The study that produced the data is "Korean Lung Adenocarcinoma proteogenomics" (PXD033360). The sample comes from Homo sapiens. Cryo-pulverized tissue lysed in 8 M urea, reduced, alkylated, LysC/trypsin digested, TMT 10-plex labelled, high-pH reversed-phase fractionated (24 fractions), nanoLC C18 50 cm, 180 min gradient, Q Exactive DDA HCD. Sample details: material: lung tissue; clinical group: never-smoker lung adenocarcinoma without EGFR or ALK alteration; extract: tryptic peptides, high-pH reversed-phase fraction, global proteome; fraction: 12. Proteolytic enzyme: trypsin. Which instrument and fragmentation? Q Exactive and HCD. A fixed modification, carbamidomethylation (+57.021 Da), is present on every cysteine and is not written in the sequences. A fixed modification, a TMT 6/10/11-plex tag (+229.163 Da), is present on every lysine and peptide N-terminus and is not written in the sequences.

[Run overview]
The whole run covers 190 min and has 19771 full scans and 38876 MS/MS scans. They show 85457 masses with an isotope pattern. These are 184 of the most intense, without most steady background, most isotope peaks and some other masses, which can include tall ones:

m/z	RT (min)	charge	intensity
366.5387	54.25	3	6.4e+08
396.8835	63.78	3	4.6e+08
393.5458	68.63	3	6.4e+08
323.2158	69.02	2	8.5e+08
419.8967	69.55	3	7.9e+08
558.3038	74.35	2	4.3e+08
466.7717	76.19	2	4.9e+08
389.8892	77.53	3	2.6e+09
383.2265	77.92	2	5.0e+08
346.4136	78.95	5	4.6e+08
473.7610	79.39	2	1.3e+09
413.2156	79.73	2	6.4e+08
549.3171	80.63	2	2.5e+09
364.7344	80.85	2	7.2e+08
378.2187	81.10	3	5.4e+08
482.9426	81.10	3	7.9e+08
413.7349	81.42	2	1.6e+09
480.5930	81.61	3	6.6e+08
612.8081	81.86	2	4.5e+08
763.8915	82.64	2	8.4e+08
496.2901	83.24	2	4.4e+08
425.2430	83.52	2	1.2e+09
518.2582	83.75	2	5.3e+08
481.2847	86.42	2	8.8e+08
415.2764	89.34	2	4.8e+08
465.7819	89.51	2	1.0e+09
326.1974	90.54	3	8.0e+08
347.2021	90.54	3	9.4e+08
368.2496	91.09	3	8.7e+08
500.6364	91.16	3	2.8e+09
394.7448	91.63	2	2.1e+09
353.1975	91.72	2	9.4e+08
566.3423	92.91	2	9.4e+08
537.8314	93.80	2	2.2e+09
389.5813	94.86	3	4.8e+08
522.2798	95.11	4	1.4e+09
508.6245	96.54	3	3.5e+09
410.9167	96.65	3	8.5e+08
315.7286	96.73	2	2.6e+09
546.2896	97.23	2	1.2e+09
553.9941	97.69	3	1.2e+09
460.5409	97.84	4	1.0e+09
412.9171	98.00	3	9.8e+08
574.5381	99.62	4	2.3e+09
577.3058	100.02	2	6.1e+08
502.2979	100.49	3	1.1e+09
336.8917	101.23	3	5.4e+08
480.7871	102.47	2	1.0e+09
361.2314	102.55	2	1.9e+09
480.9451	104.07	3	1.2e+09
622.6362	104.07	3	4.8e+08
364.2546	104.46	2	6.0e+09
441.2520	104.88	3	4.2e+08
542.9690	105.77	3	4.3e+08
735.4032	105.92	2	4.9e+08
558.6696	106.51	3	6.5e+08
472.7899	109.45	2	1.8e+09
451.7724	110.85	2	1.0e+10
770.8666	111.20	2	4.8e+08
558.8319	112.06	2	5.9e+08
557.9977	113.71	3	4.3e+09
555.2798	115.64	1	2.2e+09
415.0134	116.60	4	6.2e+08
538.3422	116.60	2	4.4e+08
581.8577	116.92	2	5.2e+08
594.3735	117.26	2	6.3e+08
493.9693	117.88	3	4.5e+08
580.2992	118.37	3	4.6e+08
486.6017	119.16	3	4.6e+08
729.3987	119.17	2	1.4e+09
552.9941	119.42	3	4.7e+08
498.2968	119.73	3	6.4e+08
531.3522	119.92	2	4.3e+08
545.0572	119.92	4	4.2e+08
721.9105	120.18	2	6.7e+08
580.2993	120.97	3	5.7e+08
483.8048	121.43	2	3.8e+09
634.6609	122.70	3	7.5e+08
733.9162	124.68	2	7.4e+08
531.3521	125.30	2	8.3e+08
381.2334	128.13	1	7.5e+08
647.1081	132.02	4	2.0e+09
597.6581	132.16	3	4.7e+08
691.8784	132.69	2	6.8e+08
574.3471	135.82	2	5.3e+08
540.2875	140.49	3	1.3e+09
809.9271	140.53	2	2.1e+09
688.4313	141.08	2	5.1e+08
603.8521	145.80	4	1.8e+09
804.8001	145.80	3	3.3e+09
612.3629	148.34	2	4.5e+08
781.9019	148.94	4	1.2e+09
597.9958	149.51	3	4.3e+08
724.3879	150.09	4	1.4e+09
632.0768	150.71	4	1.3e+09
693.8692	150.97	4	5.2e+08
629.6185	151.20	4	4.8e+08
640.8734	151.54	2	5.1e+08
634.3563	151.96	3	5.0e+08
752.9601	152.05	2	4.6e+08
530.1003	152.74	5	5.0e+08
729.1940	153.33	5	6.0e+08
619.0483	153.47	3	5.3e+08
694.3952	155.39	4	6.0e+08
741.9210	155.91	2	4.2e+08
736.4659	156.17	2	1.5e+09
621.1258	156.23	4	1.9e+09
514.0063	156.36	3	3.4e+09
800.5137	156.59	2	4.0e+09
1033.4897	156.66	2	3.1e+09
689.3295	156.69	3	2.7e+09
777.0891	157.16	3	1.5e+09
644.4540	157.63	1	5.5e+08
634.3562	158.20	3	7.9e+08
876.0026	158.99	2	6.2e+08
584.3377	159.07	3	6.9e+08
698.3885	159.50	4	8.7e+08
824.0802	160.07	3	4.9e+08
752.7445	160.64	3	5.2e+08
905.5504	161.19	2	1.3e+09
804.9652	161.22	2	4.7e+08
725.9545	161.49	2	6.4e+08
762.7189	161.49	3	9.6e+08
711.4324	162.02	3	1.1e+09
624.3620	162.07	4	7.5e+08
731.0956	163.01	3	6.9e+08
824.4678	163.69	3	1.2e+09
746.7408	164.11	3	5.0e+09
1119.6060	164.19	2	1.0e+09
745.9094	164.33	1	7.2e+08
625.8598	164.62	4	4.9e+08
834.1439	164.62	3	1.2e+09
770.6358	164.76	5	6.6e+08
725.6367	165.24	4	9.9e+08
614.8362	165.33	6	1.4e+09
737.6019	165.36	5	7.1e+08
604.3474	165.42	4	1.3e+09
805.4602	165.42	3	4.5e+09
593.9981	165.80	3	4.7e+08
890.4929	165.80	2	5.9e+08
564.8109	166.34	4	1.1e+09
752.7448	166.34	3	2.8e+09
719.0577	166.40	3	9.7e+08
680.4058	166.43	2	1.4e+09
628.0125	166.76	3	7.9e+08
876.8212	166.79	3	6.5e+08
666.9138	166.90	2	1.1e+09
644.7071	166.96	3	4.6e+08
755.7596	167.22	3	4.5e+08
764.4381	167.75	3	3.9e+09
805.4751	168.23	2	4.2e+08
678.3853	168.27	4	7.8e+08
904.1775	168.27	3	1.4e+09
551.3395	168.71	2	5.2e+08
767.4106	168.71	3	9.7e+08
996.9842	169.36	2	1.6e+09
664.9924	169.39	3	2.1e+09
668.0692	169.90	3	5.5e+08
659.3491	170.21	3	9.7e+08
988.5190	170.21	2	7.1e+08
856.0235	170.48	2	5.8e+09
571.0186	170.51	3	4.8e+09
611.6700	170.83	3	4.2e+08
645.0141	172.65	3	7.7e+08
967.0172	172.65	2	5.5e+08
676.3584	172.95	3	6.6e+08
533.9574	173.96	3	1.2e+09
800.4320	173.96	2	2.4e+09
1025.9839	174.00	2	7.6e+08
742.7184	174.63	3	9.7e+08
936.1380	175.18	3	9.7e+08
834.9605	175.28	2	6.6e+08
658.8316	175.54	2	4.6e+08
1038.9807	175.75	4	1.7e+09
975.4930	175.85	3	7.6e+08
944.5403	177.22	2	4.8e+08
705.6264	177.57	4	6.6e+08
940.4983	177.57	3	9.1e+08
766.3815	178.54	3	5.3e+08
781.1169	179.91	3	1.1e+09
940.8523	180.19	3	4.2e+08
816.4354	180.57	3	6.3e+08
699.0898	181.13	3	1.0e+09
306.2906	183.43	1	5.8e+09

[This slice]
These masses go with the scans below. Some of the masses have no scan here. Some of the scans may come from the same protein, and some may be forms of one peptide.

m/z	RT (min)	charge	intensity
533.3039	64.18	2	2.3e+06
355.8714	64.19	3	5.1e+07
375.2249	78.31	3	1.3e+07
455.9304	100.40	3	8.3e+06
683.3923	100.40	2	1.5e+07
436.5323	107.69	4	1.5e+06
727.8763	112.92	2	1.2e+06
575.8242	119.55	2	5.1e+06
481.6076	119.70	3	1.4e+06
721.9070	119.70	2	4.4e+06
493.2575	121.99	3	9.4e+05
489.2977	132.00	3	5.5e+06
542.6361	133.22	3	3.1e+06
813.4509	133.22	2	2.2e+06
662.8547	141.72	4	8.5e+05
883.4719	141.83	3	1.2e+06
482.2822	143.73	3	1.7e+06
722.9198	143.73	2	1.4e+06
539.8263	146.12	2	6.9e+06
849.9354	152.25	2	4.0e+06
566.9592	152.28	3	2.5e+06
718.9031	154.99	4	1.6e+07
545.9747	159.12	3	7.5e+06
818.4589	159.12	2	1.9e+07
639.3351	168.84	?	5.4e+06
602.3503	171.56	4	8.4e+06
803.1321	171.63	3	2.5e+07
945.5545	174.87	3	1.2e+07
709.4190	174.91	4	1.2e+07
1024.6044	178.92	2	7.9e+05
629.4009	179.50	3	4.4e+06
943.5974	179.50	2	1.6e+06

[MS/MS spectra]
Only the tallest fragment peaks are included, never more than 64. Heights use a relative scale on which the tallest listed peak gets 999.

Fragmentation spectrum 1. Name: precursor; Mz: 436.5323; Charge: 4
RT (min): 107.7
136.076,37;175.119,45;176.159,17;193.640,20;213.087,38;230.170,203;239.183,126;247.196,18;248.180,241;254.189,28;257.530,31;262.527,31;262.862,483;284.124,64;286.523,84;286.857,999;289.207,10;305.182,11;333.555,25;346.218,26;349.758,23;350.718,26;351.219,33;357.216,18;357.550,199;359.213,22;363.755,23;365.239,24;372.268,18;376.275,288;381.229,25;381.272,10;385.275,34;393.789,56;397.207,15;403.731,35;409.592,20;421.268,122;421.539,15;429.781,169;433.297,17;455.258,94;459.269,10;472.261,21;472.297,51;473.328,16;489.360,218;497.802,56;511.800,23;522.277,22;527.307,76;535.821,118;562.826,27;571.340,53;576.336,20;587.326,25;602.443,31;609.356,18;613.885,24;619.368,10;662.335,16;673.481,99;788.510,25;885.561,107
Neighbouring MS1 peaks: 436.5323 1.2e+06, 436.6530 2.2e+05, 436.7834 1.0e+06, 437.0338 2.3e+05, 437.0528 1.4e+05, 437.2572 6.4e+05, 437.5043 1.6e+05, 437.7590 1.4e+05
Top candidate: RKDPDALLK
Assignment confidence: almost certain, 99%
Source protein: Integrin alpha-L (ITGAL, P20701)
Peak identities: 376.275: y1 | 489.360: y2 | 602.443: y3 | 673.481: y4 | 788.510: y5 | 885.561: y6 | 193.640: b1++ | 372.268: b2++ | 429.781: b3++ | 286.857: b3+++ | 535.821: b5++ | 357.550: b5+++ | 571.340: b6++ | 381.229: b6+++ | 363.755: b2-NH3++ | 421.268: b3-NH3++ | 527.307: b5-NH3++ | 562.826: b6-NH3++ | 619.368: b7-NH3++ | 213.087: internal-DP | 284.124: internal-PDA | 397.207: internal-PDAL | 230.170: intact tag

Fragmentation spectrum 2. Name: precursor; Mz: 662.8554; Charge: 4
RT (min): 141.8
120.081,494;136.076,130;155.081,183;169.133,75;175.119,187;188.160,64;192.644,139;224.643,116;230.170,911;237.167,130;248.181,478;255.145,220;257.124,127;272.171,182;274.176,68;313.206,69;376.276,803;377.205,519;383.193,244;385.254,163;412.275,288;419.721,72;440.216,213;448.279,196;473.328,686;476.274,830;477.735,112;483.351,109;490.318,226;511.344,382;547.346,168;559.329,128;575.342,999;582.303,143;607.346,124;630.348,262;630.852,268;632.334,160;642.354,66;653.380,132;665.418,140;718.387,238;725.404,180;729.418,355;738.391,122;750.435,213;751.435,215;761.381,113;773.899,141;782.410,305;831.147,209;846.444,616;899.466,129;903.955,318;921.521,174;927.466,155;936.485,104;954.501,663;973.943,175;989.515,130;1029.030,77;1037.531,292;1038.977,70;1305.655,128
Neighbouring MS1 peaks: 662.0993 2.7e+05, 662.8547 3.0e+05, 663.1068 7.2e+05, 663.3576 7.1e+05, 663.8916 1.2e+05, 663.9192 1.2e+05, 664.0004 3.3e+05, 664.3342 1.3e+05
Top candidate: M[+15.9949]VVPGLDGAQIPRDPSQQELPR
Assignment confidence: almost certain, 99%
Source protein: Fatty acid synthase (FASN, P49327)
Peak identities: 175.119: y1 | 272.171: y2 | 385.254: y3 | 642.354: y5 | 954.501: y8 | 718.387: y12++ | 782.410: y13++ | 846.444: y15++ | 903.955: y16++ | 1037.531: y19++ | 377.205: b1 | 476.274: b2 | 575.342: b3 | 729.418: b5 | 255.145: y2-NH3 | 936.485: y8-H2O | 1305.655: y11-NH3 | 773.899: y13-NH3++ | 1029.030: y19-NH3++ | 412.275: b2-CH4SO | 511.344: b3-CH4SO | 665.418: b5-CH4SO | 448.279: a2 | 547.346: a3 | 155.081: internal-PG | 257.124: internal-QQ | 383.193: internal-PGLD | 440.216: internal-PGLDG | 230.170: intact tag

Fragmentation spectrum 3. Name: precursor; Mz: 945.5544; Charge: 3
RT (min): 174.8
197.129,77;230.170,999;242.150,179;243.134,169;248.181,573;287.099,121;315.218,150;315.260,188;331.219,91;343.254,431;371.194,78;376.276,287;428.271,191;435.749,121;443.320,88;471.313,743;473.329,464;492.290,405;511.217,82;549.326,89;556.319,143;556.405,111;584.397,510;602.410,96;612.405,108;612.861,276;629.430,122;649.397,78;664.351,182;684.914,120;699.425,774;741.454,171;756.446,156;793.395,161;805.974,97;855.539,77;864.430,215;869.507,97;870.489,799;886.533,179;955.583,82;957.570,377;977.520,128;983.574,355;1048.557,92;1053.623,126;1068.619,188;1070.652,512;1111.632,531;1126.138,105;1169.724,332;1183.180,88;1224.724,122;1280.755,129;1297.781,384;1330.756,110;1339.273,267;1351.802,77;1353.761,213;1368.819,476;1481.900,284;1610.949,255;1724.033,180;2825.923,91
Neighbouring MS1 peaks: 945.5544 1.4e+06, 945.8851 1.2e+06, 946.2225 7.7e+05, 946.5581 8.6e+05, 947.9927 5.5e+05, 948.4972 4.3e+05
Top candidate: LQLN[+0.9840]GNLQLELAQVLAQERPK
Assignment confidence: almost certain, 99%
Source protein: Fatty acid synthase (FASN, P49327)
Peak identities: 376.276: y1 | 473.329: y2 | 629.430: y3 | 315.218: y3++ | 886.533: y5 | 957.570: y6 | 1070.652: y7 | 1169.724: y8 | 1297.781: y9 | 649.397: y9++ | 1368.819: y10 | 684.914: y10++ | 1481.900: y11 | 741.454: y11++ | 1610.949: y12 | 805.974: y12++ | 1724.033: y13 | 1068.619: y17++ | 1126.138: y18++ | 343.254: b1 | 471.313: b2 | 584.397: b3 | 699.425: b4 | 756.446: b5 | 870.489: b6 | 983.574: b7 | 1111.632: b8 | 1224.724: b9 | 1353.761: b10 | 612.405: y3-NH3 | 869.507: y5-NH3 | 1053.623: y7-NH3 | 1280.755: y9-NH3 | 1351.802: y10-NH3 | 315.260: a1 | 443.320: a2 | 556.405: a3 | 955.583: a7 | 242.150: internal-QL | 243.134: internal-LE | 287.099: internal-N[+0.9840]GN | 371.194: internal-QLE | 230.170: intact tag

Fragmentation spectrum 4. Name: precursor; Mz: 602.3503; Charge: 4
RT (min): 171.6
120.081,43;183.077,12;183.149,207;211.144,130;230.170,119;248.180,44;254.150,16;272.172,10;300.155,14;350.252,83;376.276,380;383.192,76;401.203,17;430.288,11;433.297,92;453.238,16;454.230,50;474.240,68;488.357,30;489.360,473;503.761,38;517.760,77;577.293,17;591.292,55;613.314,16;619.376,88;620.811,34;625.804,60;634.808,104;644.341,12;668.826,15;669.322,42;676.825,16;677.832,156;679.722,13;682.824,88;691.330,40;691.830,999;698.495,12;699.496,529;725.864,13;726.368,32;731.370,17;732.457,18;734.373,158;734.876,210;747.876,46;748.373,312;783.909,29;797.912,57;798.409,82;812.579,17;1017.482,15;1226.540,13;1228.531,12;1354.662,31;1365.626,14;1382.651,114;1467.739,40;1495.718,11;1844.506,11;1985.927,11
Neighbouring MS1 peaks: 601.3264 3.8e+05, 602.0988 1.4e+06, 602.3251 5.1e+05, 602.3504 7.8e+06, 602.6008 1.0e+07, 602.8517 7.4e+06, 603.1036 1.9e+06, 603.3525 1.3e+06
Top candidate: EDRFQEFSNIVIPLIK
Assignment confidence: almost certain, 99%
Source protein: Proteasome adapter and scaffold protein ECM29 (ECPAS, Q5VYK3)
Peak identities: 376.276: y1 | 489.360: y2 | 699.496: y4 | 350.252: y4++ | 812.579: y5 | 474.240: b2 | 453.238: b5++ | 517.760: b6++ | 591.292: b7++ | 634.808: b8++ | 1382.651: b9 | 691.830: b9++ | 748.373: b10++ | 797.912: b11++ | 613.314: b3-NH3 | 1017.482: b6-NH3 | 625.804: b8-H2O++ | 1365.626: b9-NH3 | 682.824: b9-H2O++ | 1354.662: a9 | 183.149: internal-IP-CO | 211.144: internal-IP | 120.081: imm F | 230.170: intact tag | 798.409: b11++ iso1

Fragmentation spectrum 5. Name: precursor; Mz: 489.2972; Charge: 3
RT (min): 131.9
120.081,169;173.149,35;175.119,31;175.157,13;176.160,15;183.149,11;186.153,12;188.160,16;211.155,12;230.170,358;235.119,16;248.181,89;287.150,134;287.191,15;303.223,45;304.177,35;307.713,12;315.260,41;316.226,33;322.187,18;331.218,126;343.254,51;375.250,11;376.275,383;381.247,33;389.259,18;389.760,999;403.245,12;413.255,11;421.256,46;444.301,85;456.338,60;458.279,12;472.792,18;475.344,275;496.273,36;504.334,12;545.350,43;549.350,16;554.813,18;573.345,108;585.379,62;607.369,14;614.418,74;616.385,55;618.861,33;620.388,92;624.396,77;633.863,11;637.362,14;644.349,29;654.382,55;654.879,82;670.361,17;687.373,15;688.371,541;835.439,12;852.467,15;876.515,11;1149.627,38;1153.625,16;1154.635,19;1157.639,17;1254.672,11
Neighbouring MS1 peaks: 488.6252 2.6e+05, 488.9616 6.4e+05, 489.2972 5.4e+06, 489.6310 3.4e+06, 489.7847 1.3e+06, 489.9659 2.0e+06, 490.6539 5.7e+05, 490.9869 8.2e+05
Top candidate: TLEDFRVK
Assignment confidence: almost certain, 99%
Source protein: Endoplasmic reticulum-Golgi intermediate compartment protein 3 (ERGIC3, Q9Y282)
Peak identities: 376.275: y1 | 475.344: y2 | 316.226: y3++ | 389.760: y4++ | 331.218: b1 | 444.301: b2 | 573.345: b3 | 688.371: b4 | 835.439: b5 | 496.273: b6++ | 614.418: y3-NH3 | 307.713: y3-NH3++ | 381.247: y4-NH3++ | 876.515: y5-NH3 | 670.361: b4-H2O | 303.223: a1 | 545.350: a3 | 304.177: internal-FR | 403.245: internal-FRV | 120.081: imm F | 230.170: intact tag

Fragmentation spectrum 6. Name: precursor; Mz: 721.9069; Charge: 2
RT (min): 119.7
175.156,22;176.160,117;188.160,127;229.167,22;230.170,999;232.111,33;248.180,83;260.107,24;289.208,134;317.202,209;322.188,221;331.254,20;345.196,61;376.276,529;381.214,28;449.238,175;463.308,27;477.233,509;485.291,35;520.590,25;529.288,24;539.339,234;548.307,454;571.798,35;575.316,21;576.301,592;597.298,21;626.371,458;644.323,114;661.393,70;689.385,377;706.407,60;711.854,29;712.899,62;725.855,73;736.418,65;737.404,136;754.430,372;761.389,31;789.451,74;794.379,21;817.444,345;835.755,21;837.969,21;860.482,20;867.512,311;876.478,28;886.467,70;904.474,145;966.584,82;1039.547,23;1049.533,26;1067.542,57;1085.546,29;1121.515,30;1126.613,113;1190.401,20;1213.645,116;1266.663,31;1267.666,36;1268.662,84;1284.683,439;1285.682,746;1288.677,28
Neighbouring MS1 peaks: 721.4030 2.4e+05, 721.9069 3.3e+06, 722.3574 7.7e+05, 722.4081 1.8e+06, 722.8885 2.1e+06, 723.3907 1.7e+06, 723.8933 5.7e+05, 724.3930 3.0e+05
Top candidate: SCVIQSYK
Assignment confidence: almost certain, 99%
Source protein: Fer-1-like protein 6 (FER1L6, Q2WGJ9)
Peak identities: 376.276: y1 | 539.339: y2 | 626.371: y3 | 754.430: y4 | 867.512: y5 | 966.584: y6 | 1126.613: y7 | 317.202: b1 | 477.233: b2 | 576.301: b3 | 689.385: b4 | 817.444: b5 | 904.474: b6 | 1067.542: b7 | 736.418: y4-H2O | 737.404: y4-NH3 | 886.467: b6-H2O | 1049.533: b7-H2O | 289.208: a1 | 449.238: a2 | 548.307: a3 | 661.393: a4 | 789.451: a5 | 876.478: a6 | 1039.547: a7 | 712.899: p-H2O++ | 232.111: internal-CV-CO | 260.107: internal-CV | 230.170: intact tag

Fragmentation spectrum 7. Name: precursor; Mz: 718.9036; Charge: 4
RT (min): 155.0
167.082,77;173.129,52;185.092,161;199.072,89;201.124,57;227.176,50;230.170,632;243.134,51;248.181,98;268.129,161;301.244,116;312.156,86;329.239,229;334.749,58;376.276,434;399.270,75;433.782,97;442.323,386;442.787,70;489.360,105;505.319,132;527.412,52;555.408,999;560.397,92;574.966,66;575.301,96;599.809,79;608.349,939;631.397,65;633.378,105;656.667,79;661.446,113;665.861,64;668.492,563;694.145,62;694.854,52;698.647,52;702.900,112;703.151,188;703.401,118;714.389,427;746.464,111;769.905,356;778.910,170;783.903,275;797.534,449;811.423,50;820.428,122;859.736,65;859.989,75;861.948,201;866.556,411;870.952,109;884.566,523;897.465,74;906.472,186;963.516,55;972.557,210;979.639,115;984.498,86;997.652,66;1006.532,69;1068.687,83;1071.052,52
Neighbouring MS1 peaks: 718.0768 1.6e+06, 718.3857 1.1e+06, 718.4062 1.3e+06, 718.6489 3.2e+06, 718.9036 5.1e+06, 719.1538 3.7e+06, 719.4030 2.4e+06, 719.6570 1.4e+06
Top candidate: VLLIESLATM[+15.9949]EPDSRPELQEK
Assignment confidence: highly likely, 90%
Source protein: Proteasome adapter and scaffold protein ECM29 (ECPAS, Q5VYK3)
Peak identities: 376.276: y1 | 505.319: y2 | 633.378: y3 | 746.464: y4 | 972.557: y6 | 608.349: y8++ | 665.861: y9++ | 714.389: y10++ | 778.910: y11++ | 329.239: b1 | 442.323: b2 | 555.408: b3 | 668.492: b4 | 797.534: b5 | 884.566: b6 | 997.652: b7 | 1068.687: b8 | 769.905: y11-H2O++ | 866.556: b6-H2O | 979.639: b7-H2O | 301.244: a1 | 527.412: a3 | 702.900: p-CH4SO++++ | 173.129: internal-SL-CO | 201.124: internal-SL | 227.176: internal-LL | 243.134: internal-IE | 230.170: intact tag | 703.151: p-CH4SO++++ iso1 | 703.401: p-CH4SO++++ iso2

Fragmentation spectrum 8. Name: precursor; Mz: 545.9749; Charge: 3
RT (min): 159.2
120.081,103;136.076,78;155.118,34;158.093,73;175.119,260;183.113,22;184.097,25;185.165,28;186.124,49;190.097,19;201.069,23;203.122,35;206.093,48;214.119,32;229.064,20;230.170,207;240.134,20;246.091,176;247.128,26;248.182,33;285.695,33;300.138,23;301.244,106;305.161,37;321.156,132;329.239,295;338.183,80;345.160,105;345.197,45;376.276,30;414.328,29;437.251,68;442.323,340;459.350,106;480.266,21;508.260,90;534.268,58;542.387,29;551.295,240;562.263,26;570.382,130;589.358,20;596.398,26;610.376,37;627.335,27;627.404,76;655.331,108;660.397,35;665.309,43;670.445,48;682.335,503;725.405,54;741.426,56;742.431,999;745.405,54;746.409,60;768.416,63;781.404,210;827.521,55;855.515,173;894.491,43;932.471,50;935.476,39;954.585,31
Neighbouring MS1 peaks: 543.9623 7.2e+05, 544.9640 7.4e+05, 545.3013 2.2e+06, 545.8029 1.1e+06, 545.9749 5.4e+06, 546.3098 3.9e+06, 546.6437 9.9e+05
Top candidate: VLQGDLVMNVYR
Assignment confidence: almost certain, 99%
Source protein: Fatty acid synthase (FASN, P49327)
Peak identities: 175.119: y1 | 338.183: y2 | 437.251: y3 | 551.295: y4 | 682.335: y5 | 781.404: y6 | 894.491: y7 | 329.239: b1 | 442.323: b2 | 570.382: b3 | 627.404: b4 | 742.431: b5 | 855.515: b6 | 954.585: b7 | 158.093: y1-NH3 | 321.156: y2-NH3 | 534.268: y4-NH3 | 665.309: y5-NH3 | 610.376: b4-NH3 | 725.405: b5-NH3 | 301.244: a1 | 414.328: a2 | 542.387: a3 | 827.521: a6 | 186.124: internal-NV-CO | 214.119: internal-NV | 246.091: internal-MN | 345.160: internal-VMN | 136.076: imm Y | 230.170: intact tag

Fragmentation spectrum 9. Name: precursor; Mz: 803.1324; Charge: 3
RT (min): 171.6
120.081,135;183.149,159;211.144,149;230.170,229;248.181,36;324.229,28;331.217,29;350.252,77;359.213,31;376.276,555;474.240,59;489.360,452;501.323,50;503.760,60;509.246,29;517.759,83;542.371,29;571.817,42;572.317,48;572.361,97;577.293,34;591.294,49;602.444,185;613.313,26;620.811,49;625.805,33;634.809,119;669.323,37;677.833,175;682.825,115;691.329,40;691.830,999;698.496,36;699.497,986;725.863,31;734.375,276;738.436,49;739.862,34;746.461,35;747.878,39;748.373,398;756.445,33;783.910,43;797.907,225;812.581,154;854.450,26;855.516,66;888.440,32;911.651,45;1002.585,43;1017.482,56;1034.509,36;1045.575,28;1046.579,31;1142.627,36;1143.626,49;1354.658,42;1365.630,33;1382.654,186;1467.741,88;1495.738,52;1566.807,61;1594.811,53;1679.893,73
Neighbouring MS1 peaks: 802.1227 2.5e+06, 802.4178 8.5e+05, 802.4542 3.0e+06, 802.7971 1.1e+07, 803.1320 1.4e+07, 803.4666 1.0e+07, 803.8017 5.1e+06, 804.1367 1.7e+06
Top candidate: EDRFQEFSNIVIPLIK via the M+1 peak
Assignment confidence: almost certain, 99%
Source protein: Proteasome adapter and scaffold protein ECM29 (ECPAS, Q5VYK3)
Peak identities: 376.276: y1 | 489.360: y2 | 602.444: y3 | 699.497: y4 | 350.252: y4++ | 812.581: y5 | 911.651: y6 | 359.213: b1 | 474.240: b2 | 1034.509: b6 | 517.759: b6++ | 591.294: b7++ | 634.809: b8++ | 1382.654: b9 | 691.830: b9++ | 1495.738: b10 | 748.373: b10++ | 1594.811: b11 | 797.907: b11++ | 854.450: b12++ | 613.313: b3-NH3 | 888.440: b5-NH3 | 1017.482: b6-NH3 | 509.246: b6-NH3++ | 625.805: b8-H2O++ | 1365.630: b9-NH3 | 682.825: b9-H2O++ | 739.862: b10-NH3++ | 331.217: a1 | 1354.658: a9 | 1467.741: a10 | 1566.807: a11 | 183.149: internal-IP-CO | 211.144: internal-IP | 324.229: internal-IPL | 120.081: imm F | 230.170: intact tag

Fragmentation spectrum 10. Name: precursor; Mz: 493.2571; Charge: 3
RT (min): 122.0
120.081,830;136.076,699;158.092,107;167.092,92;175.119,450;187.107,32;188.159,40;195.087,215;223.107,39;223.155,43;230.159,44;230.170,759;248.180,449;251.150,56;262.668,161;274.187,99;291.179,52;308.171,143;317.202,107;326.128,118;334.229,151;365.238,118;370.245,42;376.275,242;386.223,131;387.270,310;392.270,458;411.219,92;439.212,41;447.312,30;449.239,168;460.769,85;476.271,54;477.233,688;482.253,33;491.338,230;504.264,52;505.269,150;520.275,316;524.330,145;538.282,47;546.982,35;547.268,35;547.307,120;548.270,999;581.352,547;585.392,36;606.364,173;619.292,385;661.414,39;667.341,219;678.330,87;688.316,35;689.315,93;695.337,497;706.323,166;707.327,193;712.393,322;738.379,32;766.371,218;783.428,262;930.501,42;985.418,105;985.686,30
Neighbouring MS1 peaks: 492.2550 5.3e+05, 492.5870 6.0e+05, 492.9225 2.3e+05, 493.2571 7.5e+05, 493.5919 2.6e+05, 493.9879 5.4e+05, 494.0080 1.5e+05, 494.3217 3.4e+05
Top candidate: SCAFAMGHLVR
Assignment confidence: almost certain, 99%
Source protein: Proteasome adapter and scaffold protein ECM29 (ECPAS, Q5VYK3)
Peak identities: 175.119: y1 | 274.187: y2 | 387.270: y3 | 524.330: y4 | 262.668: y4++ | 581.352: y5 | 291.179: y5++ | 712.393: y6 | 783.428: y7 | 930.501: y8 | 317.202: b1 | 477.233: b2 | 548.270: b3 | 695.337: b4 | 766.371: b5 | 158.092: y1-NH3 | 370.245: y3-NH3 | 449.239: a2 | 520.275: a3 | 667.341: a4 | 738.379: a5 | 167.092: internal-GH-CO | 195.087: internal-GH | 223.155: internal-HL-CO | 251.150: internal-HL | 308.171: internal-GHL | 326.128: internal-MGH | 439.212: internal-MGHL | 120.081: imm F | 230.170: intact tag

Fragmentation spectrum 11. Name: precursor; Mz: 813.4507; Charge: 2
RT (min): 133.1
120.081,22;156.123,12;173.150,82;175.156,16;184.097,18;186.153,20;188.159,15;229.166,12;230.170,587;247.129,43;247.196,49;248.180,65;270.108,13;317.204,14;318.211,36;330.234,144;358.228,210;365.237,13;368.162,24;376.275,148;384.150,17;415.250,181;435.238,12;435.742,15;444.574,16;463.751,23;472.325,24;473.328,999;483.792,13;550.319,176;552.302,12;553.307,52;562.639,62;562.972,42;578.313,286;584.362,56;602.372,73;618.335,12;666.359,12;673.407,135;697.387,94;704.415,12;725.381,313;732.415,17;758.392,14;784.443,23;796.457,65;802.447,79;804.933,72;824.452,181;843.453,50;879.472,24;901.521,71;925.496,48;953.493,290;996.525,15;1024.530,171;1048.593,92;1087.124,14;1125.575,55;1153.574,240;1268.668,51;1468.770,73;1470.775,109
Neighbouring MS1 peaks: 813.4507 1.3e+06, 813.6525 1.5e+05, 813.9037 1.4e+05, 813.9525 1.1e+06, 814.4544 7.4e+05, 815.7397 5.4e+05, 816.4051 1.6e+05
Top candidate: QGYFVEAQ[+0.9840]PK
Assignment confidence: almost certain, 99%
Source protein: Serum amyloid P-component (APCS, P02743)
Peak identities: 376.275: y1 | 473.328: y2 | 602.372: y3 | 673.407: y4 | 802.447: y5 | 901.521: y6 | 1048.593: y7 | 1268.668: y9 | 358.228: b1 | 415.250: b2 | 578.313: b3 | 725.381: b4 | 824.452: b5 | 953.493: b6 | 1024.530: b7 | 1153.574: b8 | 584.362: y3-H2O | 784.443: y5-H2O | 330.234: a1 | 550.319: a3 | 697.387: a4 | 796.457: a5 | 925.496: a6 | 1125.575: a8 | 804.933: p-NH3++ | 368.162: internal-GYF | 120.081: imm F | 230.170: intact tag

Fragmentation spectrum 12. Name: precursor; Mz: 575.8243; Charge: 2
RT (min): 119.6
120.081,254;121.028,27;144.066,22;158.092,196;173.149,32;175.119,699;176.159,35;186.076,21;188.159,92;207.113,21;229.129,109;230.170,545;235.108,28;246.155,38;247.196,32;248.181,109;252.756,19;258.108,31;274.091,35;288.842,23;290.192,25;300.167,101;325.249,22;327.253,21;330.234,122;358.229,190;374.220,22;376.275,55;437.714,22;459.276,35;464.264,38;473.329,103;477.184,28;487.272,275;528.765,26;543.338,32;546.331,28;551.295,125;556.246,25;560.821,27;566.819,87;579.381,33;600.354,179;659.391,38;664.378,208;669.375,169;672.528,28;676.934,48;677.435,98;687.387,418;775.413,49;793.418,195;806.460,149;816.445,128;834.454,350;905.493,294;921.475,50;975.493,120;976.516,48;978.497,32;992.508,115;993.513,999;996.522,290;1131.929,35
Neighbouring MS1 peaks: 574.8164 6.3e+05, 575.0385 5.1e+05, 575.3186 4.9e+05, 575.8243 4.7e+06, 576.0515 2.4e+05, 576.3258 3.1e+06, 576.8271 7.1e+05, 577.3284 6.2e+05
Top candidate: QELSFAAR
Assignment confidence: almost certain, 99%
Source protein: Fatty acid synthase (FASN, P49327)
Peak identities: 175.119: y1 | 246.155: y2 | 464.264: y4 | 551.295: y5 | 664.378: y6 | 793.418: y7 | 358.229: b1 | 487.272: b2 | 600.354: b3 | 687.387: b4 | 834.454: b5 | 905.493: b6 | 158.092: y1-NH3 | 229.129: y2-NH3 | 300.167: y3-NH3 | 775.413: y7-H2O | 669.375: b4-H2O | 816.445: b5-H2O | 330.234: a1 | 459.276: a2 | 659.391: a4 | 806.460: a5 | 566.819: p-H2O++ | 207.113: internal-SF-CO | 235.108: internal-SF | 120.081: imm F | 230.170: intact tag

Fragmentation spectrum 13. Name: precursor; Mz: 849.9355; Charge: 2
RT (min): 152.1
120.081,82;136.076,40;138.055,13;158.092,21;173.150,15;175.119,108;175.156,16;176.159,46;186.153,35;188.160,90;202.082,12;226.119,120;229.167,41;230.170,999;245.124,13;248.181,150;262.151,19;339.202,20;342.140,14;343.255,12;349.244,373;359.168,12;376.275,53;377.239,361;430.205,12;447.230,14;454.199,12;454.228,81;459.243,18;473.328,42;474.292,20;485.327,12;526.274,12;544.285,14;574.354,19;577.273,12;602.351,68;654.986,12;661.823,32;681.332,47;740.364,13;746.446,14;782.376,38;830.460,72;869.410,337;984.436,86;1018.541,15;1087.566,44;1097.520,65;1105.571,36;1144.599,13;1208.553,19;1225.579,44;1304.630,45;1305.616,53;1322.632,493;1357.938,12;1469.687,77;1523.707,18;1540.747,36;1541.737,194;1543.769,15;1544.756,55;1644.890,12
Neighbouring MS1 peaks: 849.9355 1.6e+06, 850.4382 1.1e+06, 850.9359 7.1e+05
Top candidate: FPQLDSTSFANSR
Assignment confidence: almost certain, 99%
Source protein: Fatty acid synthase (FASN, P49327)
Peak identities: 175.119: y1 | 262.151: y2 | 447.230: y4 | 681.332: y6 | 782.376: y7 | 869.410: y8 | 984.436: y9 | 1097.520: y10 | 1225.579: y11 | 1322.632: y12 | 661.823: y12++ | 377.239: b1 | 474.292: b2 | 602.351: b3 | 830.460: b5 | 1018.541: b7 | 1105.571: b8 | 158.092: y1-NH3 | 245.124: y2-NH3 | 359.168: y3-NH3 | 430.205: y4-NH3 | 577.273: y5-NH3 | 1208.553: y11-NH3 | 1304.630: y12-H2O | 1305.616: y12-NH3 | 1087.566: b8-H2O | 349.244: a1 | 574.354: a3 | 202.082: internal-NS | 226.119: internal-PQ | 339.202: internal-PQL | 454.228: internal-PQLD | 120.081: imm F | 230.170: intact tag

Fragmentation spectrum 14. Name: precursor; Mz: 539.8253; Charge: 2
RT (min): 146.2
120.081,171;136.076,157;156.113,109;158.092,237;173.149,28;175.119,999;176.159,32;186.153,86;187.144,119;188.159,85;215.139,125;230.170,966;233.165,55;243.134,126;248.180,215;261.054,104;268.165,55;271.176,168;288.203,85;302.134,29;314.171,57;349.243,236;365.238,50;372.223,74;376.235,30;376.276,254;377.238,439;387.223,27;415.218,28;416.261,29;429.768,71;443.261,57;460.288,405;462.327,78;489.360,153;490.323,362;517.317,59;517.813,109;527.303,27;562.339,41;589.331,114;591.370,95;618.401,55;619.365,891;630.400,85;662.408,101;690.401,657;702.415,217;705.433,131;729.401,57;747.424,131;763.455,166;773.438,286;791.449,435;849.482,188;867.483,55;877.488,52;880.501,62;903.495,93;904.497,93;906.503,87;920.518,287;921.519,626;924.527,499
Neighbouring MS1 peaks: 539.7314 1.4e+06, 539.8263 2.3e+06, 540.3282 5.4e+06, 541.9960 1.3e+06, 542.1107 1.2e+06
Top candidate: FLEATLR
Assignment confidence: almost certain, 99%
Source protein: Glutaminyl-peptide cyclotransferase-like protein (QPCTL, Q9NXS2)
Peak identities: 175.119: y1 | 288.203: y2 | 460.288: y4 | 589.331: y5 | 702.415: y6 | 377.238: b1 | 490.323: b2 | 619.365: b3 | 690.401: b4 | 791.449: b5 | 158.092: y1-NH3 | 271.176: y2-NH3 | 372.223: y3-NH3 | 443.261: y4-NH3 | 773.438: b5-H2O | 349.243: a1 | 462.327: a2 | 591.370: a3 | 662.408: a4 | 763.455: a5 | 187.144: internal-TL-CO | 215.139: internal-TL | 243.134: internal-LE | 302.134: internal-EAT | 314.171: internal-LEA | 415.218: internal-LEAT | 120.081: imm F | 230.170: intact tag

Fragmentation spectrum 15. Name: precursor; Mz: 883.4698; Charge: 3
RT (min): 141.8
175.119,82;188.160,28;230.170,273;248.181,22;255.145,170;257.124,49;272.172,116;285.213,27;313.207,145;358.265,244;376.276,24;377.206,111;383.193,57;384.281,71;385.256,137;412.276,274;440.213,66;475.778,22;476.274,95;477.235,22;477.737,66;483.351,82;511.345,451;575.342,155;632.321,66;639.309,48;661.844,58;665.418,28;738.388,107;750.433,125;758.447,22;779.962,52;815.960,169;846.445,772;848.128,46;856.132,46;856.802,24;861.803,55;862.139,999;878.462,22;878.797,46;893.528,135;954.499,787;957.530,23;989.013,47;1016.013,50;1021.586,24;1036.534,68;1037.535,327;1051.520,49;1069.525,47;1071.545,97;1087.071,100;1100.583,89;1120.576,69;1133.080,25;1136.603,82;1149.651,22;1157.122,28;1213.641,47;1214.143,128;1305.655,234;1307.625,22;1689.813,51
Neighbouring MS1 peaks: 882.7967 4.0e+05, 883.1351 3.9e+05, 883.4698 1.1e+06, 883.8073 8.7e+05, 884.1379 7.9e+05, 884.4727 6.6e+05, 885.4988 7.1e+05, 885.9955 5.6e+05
Same neutral mass as scan 2, in a different charge state and at about the same time. Recurring here: scan 2's b2, b3, y1, y2, y3, y8, y15++ and y19++.
Top candidate: M[+15.9949]VVPGLDGAQIPRDPSQQELPR
Assignment confidence: almost certain, 99%
Source protein: Fatty acid synthase (FASN, P49327)
Peak identities: 175.119: y1 | 272.172: y2 | 385.256: y3 | 954.499: y8 | 1069.525: y9 | 661.844: y11++ | 846.445: y15++ | 989.013: y18++ | 1037.535: y19++ | 1087.071: y20++ | 1136.603: y21++ | 377.206: b1 | 476.274: b2 | 575.342: b3 | 957.530: b7 | 1213.641: b10 | 255.145: y2-NH3 | 1051.520: y9-H2O | 1305.655: y11-NH3 | 412.276: b2-CH4SO | 511.345: b3-CH4SO | 665.418: b5-CH4SO | 893.528: b7-CH4SO | 1021.586: b9-CH4SO | 1149.651: b10-CH4SO | 862.139: p-CH4SO+++ | 257.124: internal-QQ | 383.193: internal-PGLD | 440.213: internal-PGLDG | 230.170: intact tag

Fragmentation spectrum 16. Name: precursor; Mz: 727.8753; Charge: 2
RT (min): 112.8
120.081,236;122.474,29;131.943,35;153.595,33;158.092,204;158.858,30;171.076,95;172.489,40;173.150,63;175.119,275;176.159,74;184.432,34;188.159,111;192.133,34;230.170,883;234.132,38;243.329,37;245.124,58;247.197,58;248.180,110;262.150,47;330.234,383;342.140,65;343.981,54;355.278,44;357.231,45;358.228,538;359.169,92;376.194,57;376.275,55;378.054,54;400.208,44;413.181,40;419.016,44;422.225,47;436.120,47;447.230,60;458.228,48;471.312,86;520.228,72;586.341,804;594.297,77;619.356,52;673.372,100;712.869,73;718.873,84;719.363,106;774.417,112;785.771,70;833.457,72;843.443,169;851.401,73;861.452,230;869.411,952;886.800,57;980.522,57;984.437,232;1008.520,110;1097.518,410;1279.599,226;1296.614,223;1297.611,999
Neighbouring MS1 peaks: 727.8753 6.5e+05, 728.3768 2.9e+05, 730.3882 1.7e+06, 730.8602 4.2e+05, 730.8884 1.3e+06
Relative to scan 13, this peptide measures about 244.12 Da lighter. Recurring here: scan 13's y1, y2, y4, y8, y9 and y10. Moved by the same mass: scan 13's b3 to 358.228 (b1 here), b5 to 586.341 (b3 here), b7 to 774.417 (b5 here), b8 to 861.452 (b6 here).
Top candidate: QLDSTSFANSR
Assignment confidence: almost certain, 99%
Source protein: Fatty acid synthase (FASN, P49327)
Peak identities: 175.119: y1 | 262.150: y2 | 376.194: y3 | 447.230: y4 | 594.297: y5 | 869.411: y8 | 984.437: y9 | 1097.518: y10 | 358.228: b1 | 471.312: b2 | 586.341: b3 | 673.372: b4 | 774.417: b5 | 861.452: b6 | 1008.520: b7 | 158.092: y1-NH3 | 245.124: y2-NH3 | 359.169: y3-NH3 | 851.401: y8-H2O | 843.443: b6-H2O | 330.234: a1 | 833.457: a6 | 980.522: a7 | 718.873: p-H2O++ | 719.363: p-NH3++ | 120.081: imm F | 230.170: intact tag

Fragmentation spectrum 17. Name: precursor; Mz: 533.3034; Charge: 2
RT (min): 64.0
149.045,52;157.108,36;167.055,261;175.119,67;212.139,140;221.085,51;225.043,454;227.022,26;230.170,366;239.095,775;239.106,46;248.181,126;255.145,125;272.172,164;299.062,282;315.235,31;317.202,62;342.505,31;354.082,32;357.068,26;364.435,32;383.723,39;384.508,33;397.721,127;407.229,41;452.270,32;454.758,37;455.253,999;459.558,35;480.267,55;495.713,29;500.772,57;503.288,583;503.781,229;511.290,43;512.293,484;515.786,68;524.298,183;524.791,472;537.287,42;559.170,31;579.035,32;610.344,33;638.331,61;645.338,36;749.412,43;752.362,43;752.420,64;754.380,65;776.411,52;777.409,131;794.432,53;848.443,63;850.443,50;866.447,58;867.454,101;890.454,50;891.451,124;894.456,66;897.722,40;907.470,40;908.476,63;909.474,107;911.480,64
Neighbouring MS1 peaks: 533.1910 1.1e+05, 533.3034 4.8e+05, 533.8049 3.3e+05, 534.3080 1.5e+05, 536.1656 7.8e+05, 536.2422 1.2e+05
Top candidate: SYGTRPR
Assignment confidence: highly likely, 95%
Source protein: Pigment epithelium-derived factor (SERPINF1, P36955)
Peak identities: 175.119: y1 | 272.172: y2 | 749.412: y6 | 317.202: b1 | 480.267: b2 | 537.287: b3 | 638.331: b4 | 794.432: b5 | 397.721: b5++ | 157.108: y1-H2O | 255.145: y2-NH3 | 512.293: y4-NH3 | 777.409: b5-NH3 | 452.270: a2 | 524.298: p-H2O++ | 524.791: p-NH3++ | 230.170: intact tag

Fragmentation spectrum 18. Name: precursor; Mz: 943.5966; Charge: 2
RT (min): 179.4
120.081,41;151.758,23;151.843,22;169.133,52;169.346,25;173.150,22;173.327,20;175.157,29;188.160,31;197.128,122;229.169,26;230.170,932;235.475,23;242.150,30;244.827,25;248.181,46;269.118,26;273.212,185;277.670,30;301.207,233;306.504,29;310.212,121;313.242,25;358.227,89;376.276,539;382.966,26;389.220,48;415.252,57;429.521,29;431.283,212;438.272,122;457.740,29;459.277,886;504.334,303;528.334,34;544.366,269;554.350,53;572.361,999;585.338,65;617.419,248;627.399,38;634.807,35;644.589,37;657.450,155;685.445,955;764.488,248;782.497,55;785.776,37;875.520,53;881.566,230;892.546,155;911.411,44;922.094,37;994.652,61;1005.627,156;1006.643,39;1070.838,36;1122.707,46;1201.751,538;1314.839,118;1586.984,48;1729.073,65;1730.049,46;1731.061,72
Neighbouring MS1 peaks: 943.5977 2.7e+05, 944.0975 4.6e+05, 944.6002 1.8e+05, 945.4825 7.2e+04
Top candidate: AGTLLPVIQFLQK
Assignment confidence: almost certain, 99%
Source protein: Periodic tryptophan protein 2 homolog (PWP2, Q15269)
Peak identities: 376.276: y1 | 504.334: y2 | 617.419: y3 | 764.488: y4 | 892.546: y5 | 1005.627: y6 | 1201.751: y8 | 1314.839: y9 | 301.207: b1 | 358.227: b2 | 459.277: b3 | 572.361: b4 | 685.445: b5 | 782.497: b6 | 881.566: b7 | 994.652: b8 | 1122.707: b9 | 875.520: y5-NH3 | 554.350: b4-H2O | 273.212: a1 | 431.283: a3 | 544.366: a4 | 657.450: a5 | 169.133: internal-PV-CO | 197.128: internal-PV | 242.150: internal-IQ | 310.212: internal-LPV | 389.220: internal-IQF | 438.272: internal-PVIQ | 585.338: internal-PVIQF | 120.081: imm F | 230.170: intact tag

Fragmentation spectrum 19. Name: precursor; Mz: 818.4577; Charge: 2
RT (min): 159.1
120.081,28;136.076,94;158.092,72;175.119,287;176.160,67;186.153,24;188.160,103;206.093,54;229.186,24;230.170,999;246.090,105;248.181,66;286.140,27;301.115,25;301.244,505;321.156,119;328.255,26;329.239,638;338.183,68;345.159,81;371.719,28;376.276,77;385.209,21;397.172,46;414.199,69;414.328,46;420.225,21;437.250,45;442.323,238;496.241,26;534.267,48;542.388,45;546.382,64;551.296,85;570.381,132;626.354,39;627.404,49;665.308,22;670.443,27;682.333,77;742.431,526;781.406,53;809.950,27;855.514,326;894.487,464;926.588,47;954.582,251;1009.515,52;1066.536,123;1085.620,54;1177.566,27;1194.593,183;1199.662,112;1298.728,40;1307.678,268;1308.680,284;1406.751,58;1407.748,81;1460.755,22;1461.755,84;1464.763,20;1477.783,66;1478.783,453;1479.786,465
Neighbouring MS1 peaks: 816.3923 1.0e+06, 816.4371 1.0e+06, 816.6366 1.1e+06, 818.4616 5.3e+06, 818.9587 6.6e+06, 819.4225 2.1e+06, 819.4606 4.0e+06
Same neutral mass as scan 8, in a different charge state and at about the same time. Shared peaks include that scan's b7, y1, y2, y3, y4, y5, y6 and y7.
Top candidate: VLQGDLVMNVYR
Assignment confidence: almost certain, 99%
Source protein: Fatty acid synthase (FASN, P49327)
Peak identities: 175.119: y1 | 338.183: y2 | 437.250: y3 | 551.296: y4 | 682.333: y5 | 781.406: y6 | 894.487: y7 | 1009.515: y8 | 1066.536: y9 | 1194.593: y10 | 1307.678: y11 | 329.239: b1 | 442.323: b2 | 570.381: b3 | 627.404: b4 | 742.431: b5 | 855.514: b6 | 954.582: b7 | 1085.620: b8 | 1199.662: b9 | 1298.728: b10 | 158.092: y1-NH3 | 321.156: y2-NH3 | 420.225: y3-NH3 | 534.267: y4-NH3 | 665.308: y5-NH3 | 1177.566: y10-NH3 | 301.244: a1 | 414.328: a2 | 542.388: a3 | 926.588: a7 | 809.950: p-NH3++ | 246.090: internal-MN | 286.140: internal-GDL | 301.115: internal-QGD | 345.159: internal-VMN | 385.209: internal-GDLV | 414.199: internal-LQGD | 136.076: imm Y | 230.170: intact tag | 1308.680: y11 iso1

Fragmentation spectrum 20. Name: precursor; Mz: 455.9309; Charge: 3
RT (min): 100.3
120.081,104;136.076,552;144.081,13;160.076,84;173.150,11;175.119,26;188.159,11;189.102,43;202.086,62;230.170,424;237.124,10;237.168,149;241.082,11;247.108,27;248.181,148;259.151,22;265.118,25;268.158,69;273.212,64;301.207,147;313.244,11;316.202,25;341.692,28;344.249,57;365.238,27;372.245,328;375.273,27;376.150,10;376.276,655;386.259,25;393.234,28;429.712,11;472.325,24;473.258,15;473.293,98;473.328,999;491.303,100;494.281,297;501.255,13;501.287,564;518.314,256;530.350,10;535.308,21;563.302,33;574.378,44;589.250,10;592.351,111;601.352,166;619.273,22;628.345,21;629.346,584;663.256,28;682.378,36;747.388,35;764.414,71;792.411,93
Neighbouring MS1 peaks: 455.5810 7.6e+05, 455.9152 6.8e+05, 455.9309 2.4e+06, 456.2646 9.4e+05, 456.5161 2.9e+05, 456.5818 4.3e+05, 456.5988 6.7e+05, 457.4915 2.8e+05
Top candidate: AAEQYTPK
Assignment confidence: almost certain, 99%
Source protein: Fatty acid synthase (FASN, P49327)
Peak identities: 376.276: y1 | 473.328: y2 | 237.168: y2++ | 574.378: y3 | 301.207: b1 | 372.245: b2 | 501.287: b3 | 629.346: b4 | 792.411: b5 | 273.212: a1 | 344.249: a2 | 473.293: a3 | 601.352: a4 | 764.414: a5 | 237.124: internal-YT-CO | 247.108: internal-YT-H2O | 265.118: internal-YT | 136.076: imm Y | 230.170: intact tag

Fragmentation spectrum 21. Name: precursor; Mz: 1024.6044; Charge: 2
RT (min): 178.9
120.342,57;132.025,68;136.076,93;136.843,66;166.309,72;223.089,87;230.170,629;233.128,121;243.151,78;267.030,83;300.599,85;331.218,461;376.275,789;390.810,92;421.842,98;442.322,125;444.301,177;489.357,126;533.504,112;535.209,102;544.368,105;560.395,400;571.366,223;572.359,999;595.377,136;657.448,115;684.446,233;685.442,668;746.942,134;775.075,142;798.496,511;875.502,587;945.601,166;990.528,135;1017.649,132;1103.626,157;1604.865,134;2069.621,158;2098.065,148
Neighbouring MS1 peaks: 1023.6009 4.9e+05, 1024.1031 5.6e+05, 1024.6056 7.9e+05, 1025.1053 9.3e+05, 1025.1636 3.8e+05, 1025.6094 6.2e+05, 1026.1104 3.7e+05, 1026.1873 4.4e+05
Top candidate: TLQLLFLDGEEALK
Assignment confidence: almost certain, 99%
Source protein: Glutaminyl-peptide cyclotransferase-like protein (QPCTL, Q9NXS2)
Peak identities: 376.275: y1 | 489.357: y2 | 560.395: y3 | 875.502: y6 | 990.528: y7 | 331.218: b1 | 444.301: b2 | 572.359: b3 | 685.442: b4 | 945.601: b6 | 544.368: a3 | 657.448: a4 | 230.170: intact tag

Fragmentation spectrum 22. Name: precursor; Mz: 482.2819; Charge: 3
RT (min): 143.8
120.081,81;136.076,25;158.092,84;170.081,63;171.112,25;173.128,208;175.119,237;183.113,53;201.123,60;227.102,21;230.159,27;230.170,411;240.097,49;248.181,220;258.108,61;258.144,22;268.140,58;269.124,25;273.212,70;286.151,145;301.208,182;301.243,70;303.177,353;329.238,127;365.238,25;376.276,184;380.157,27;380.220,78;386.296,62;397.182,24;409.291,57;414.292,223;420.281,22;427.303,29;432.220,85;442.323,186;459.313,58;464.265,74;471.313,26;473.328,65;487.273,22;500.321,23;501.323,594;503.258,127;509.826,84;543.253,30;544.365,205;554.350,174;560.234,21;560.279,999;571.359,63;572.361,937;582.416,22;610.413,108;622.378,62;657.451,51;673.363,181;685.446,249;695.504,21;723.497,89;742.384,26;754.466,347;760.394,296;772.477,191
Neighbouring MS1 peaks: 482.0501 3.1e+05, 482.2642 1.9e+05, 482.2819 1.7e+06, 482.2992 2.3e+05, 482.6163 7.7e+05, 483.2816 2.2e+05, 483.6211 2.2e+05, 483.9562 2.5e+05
Top candidate: ALSALSLGAEQR
Assignment confidence: almost certain, 99%
Source protein: Pigment epithelium-derived factor (SERPINF1, P36955)
Peak identities: 175.119: y1 | 303.177: y2 | 432.220: y3 | 503.258: y4 | 560.279: y5 | 673.363: y6 | 760.394: y7 | 301.208: b1 | 414.292: b2 | 501.323: b3 | 572.361: b4 | 685.446: b5 | 772.477: b6 | 158.092: y1-NH3 | 286.151: y2-NH3 | 543.253: y5-NH3 | 742.384: y7-H2O | 554.350: b4-H2O | 754.466: b6-H2O | 273.212: a1 | 386.296: a2 | 473.328: a3 | 544.365: a4 | 657.451: a5 | 171.112: internal-LG | 173.128: internal-LS-CO | 183.113: internal-LS-H2O | 201.123: internal-LS | 240.097: internal-EQ-H2O | 258.108: internal-EQ | 258.144: internal-SLG | 230.170: intact tag

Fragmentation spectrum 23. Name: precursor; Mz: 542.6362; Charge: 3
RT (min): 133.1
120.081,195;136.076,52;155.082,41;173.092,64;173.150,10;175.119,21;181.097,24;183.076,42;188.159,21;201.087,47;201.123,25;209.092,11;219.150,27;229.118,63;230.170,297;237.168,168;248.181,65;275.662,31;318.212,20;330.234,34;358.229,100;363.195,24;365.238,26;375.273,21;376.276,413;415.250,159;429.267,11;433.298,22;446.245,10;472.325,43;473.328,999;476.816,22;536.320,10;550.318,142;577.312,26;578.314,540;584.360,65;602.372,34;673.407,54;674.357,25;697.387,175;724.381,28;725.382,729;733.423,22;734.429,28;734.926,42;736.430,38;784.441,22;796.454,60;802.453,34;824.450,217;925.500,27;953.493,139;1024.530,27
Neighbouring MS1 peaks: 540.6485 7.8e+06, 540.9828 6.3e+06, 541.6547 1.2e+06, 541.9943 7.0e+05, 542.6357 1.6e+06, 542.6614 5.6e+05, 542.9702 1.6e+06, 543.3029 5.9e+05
The same neutral mass as scan 11, in a different charge state and at about the same time. Recurring here: that scan's b5, b6, b7, y1, y2, y3, y4 and y5.
Top candidate: QGYFVEAQ[+0.9840]PK
Assignment confidence: almost certain, 99%
Source protein: Serum amyloid P-component (APCS, P02743)
Peak identities: 376.276: y1 | 473.328: y2 | 237.168: y2++ | 602.372: y3 | 673.407: y4 | 802.453: y5 | 358.229: b1 | 415.250: b2 | 578.314: b3 | 725.382: b4 | 824.450: b5 | 953.493: b6 | 1024.530: b7 | 584.360: y3-H2O | 784.441: y5-H2O | 330.234: a1 | 550.318: a3 | 697.387: a4 | 796.454: a5 | 925.500: a6 | 173.092: internal-EA-CO | 183.076: internal-EA-H2O | 201.087: internal-EA | 201.123: internal-VE-CO | 229.118: internal-VE | 120.081: imm F | 136.076: imm Y | 230.170: intact tag

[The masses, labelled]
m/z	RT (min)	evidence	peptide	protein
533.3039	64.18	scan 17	SYGTRPR	SERPINF1
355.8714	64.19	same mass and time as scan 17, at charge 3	SYGTRPR	SERPINF1
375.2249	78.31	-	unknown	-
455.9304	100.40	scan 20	AAEQYTPK	FASN
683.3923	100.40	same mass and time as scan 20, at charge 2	AAEQYTPK	FASN
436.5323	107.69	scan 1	RKDPDALLK	ITGAL
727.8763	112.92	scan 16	QLDSTSFANSR	FASN
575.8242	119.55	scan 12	QELSFAAR	FASN
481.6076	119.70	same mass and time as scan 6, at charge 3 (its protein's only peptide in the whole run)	SCVIQSYK	FER1L6 (rests on one peptide)
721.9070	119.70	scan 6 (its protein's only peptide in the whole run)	SCVIQSYK	FER1L6 (rests on one peptide)
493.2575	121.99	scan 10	SCAFAMGHLVR	ECPAS
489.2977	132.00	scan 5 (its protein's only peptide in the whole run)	TLEDFRVK	ERGIC3 (rests on one peptide)
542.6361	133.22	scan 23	QGYFVEAQ[+0.9840]PK	APCS
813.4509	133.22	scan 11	QGYFVEAQ[+0.9840]PK	APCS
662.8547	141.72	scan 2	M[+15.9949]VVPGLDGAQIPRDPSQQELPR	FASN
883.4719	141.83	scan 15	M[+15.9949]VVPGLDGAQIPRDPSQQELPR	FASN
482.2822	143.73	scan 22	ALSALSLGAEQR	SERPINF1
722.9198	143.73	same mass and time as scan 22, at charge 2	ALSALSLGAEQR	SERPINF1
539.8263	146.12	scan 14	FLEATLR	QPCTL
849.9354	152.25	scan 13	FPQLDSTSFANSR	FASN
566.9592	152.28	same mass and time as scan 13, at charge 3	FPQLDSTSFANSR	FASN
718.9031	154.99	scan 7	VLLIESLATM[+15.9949]EPDSRPELQEK	ECPAS
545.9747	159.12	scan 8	VLQGDLVMNVYR	FASN
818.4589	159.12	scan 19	VLQGDLVMNVYR	FASN
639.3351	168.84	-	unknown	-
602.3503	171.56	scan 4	EDRFQEFSNIVIPLIK	ECPAS
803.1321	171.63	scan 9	EDRFQEFSNIVIPLIK via the M+1 peak	ECPAS
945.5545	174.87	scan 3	LQLN[+0.9840]GNLQLELAQVLAQERPK	FASN
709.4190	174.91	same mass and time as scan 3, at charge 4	LQLN[+0.9840]GNLQLELAQVLAQERPK	FASN
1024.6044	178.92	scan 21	TLQLLFLDGEEALK	QPCTL
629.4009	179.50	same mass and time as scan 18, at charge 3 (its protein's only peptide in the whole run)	AGTLLPVIQFLQK	PWP2 (rests on one peptide)
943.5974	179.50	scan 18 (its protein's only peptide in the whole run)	AGTLLPVIQFLQK	PWP2 (rests on one peptide)

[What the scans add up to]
- Scans 2, 3, 8, 12, 13, 15, 16, 19 and 20: 7 peptides of Fatty acid synthase (FASN, P49327). These scans cover residues 1159-1180, 1188-1208, 1496-1507, 1712-1724, 2414-2421 and 2429-2436 of its 2511 residues.
- Scans 4, 7, 9 and 10: 3 peptides of Proteasome adapter and scaffold protein ECM29 (ECPAS, Q5VYK3). These scans cover residues 1419-1429, 1648-1663 and 1813-1833 of its 1845 residues.
- Scans 14 and 21: 2 peptides of Glutaminyl-peptide cyclotransferase-like protein (QPCTL, Q9NXS2). These scans cover residues 118-124 and 216-229 of its 382 residues.
- Scans 17 and 22: 2 peptides of Pigment epithelium-derived factor (SERPINF1, P36955). These scans cover residues 88-99 and 161-167 of its 418 residues.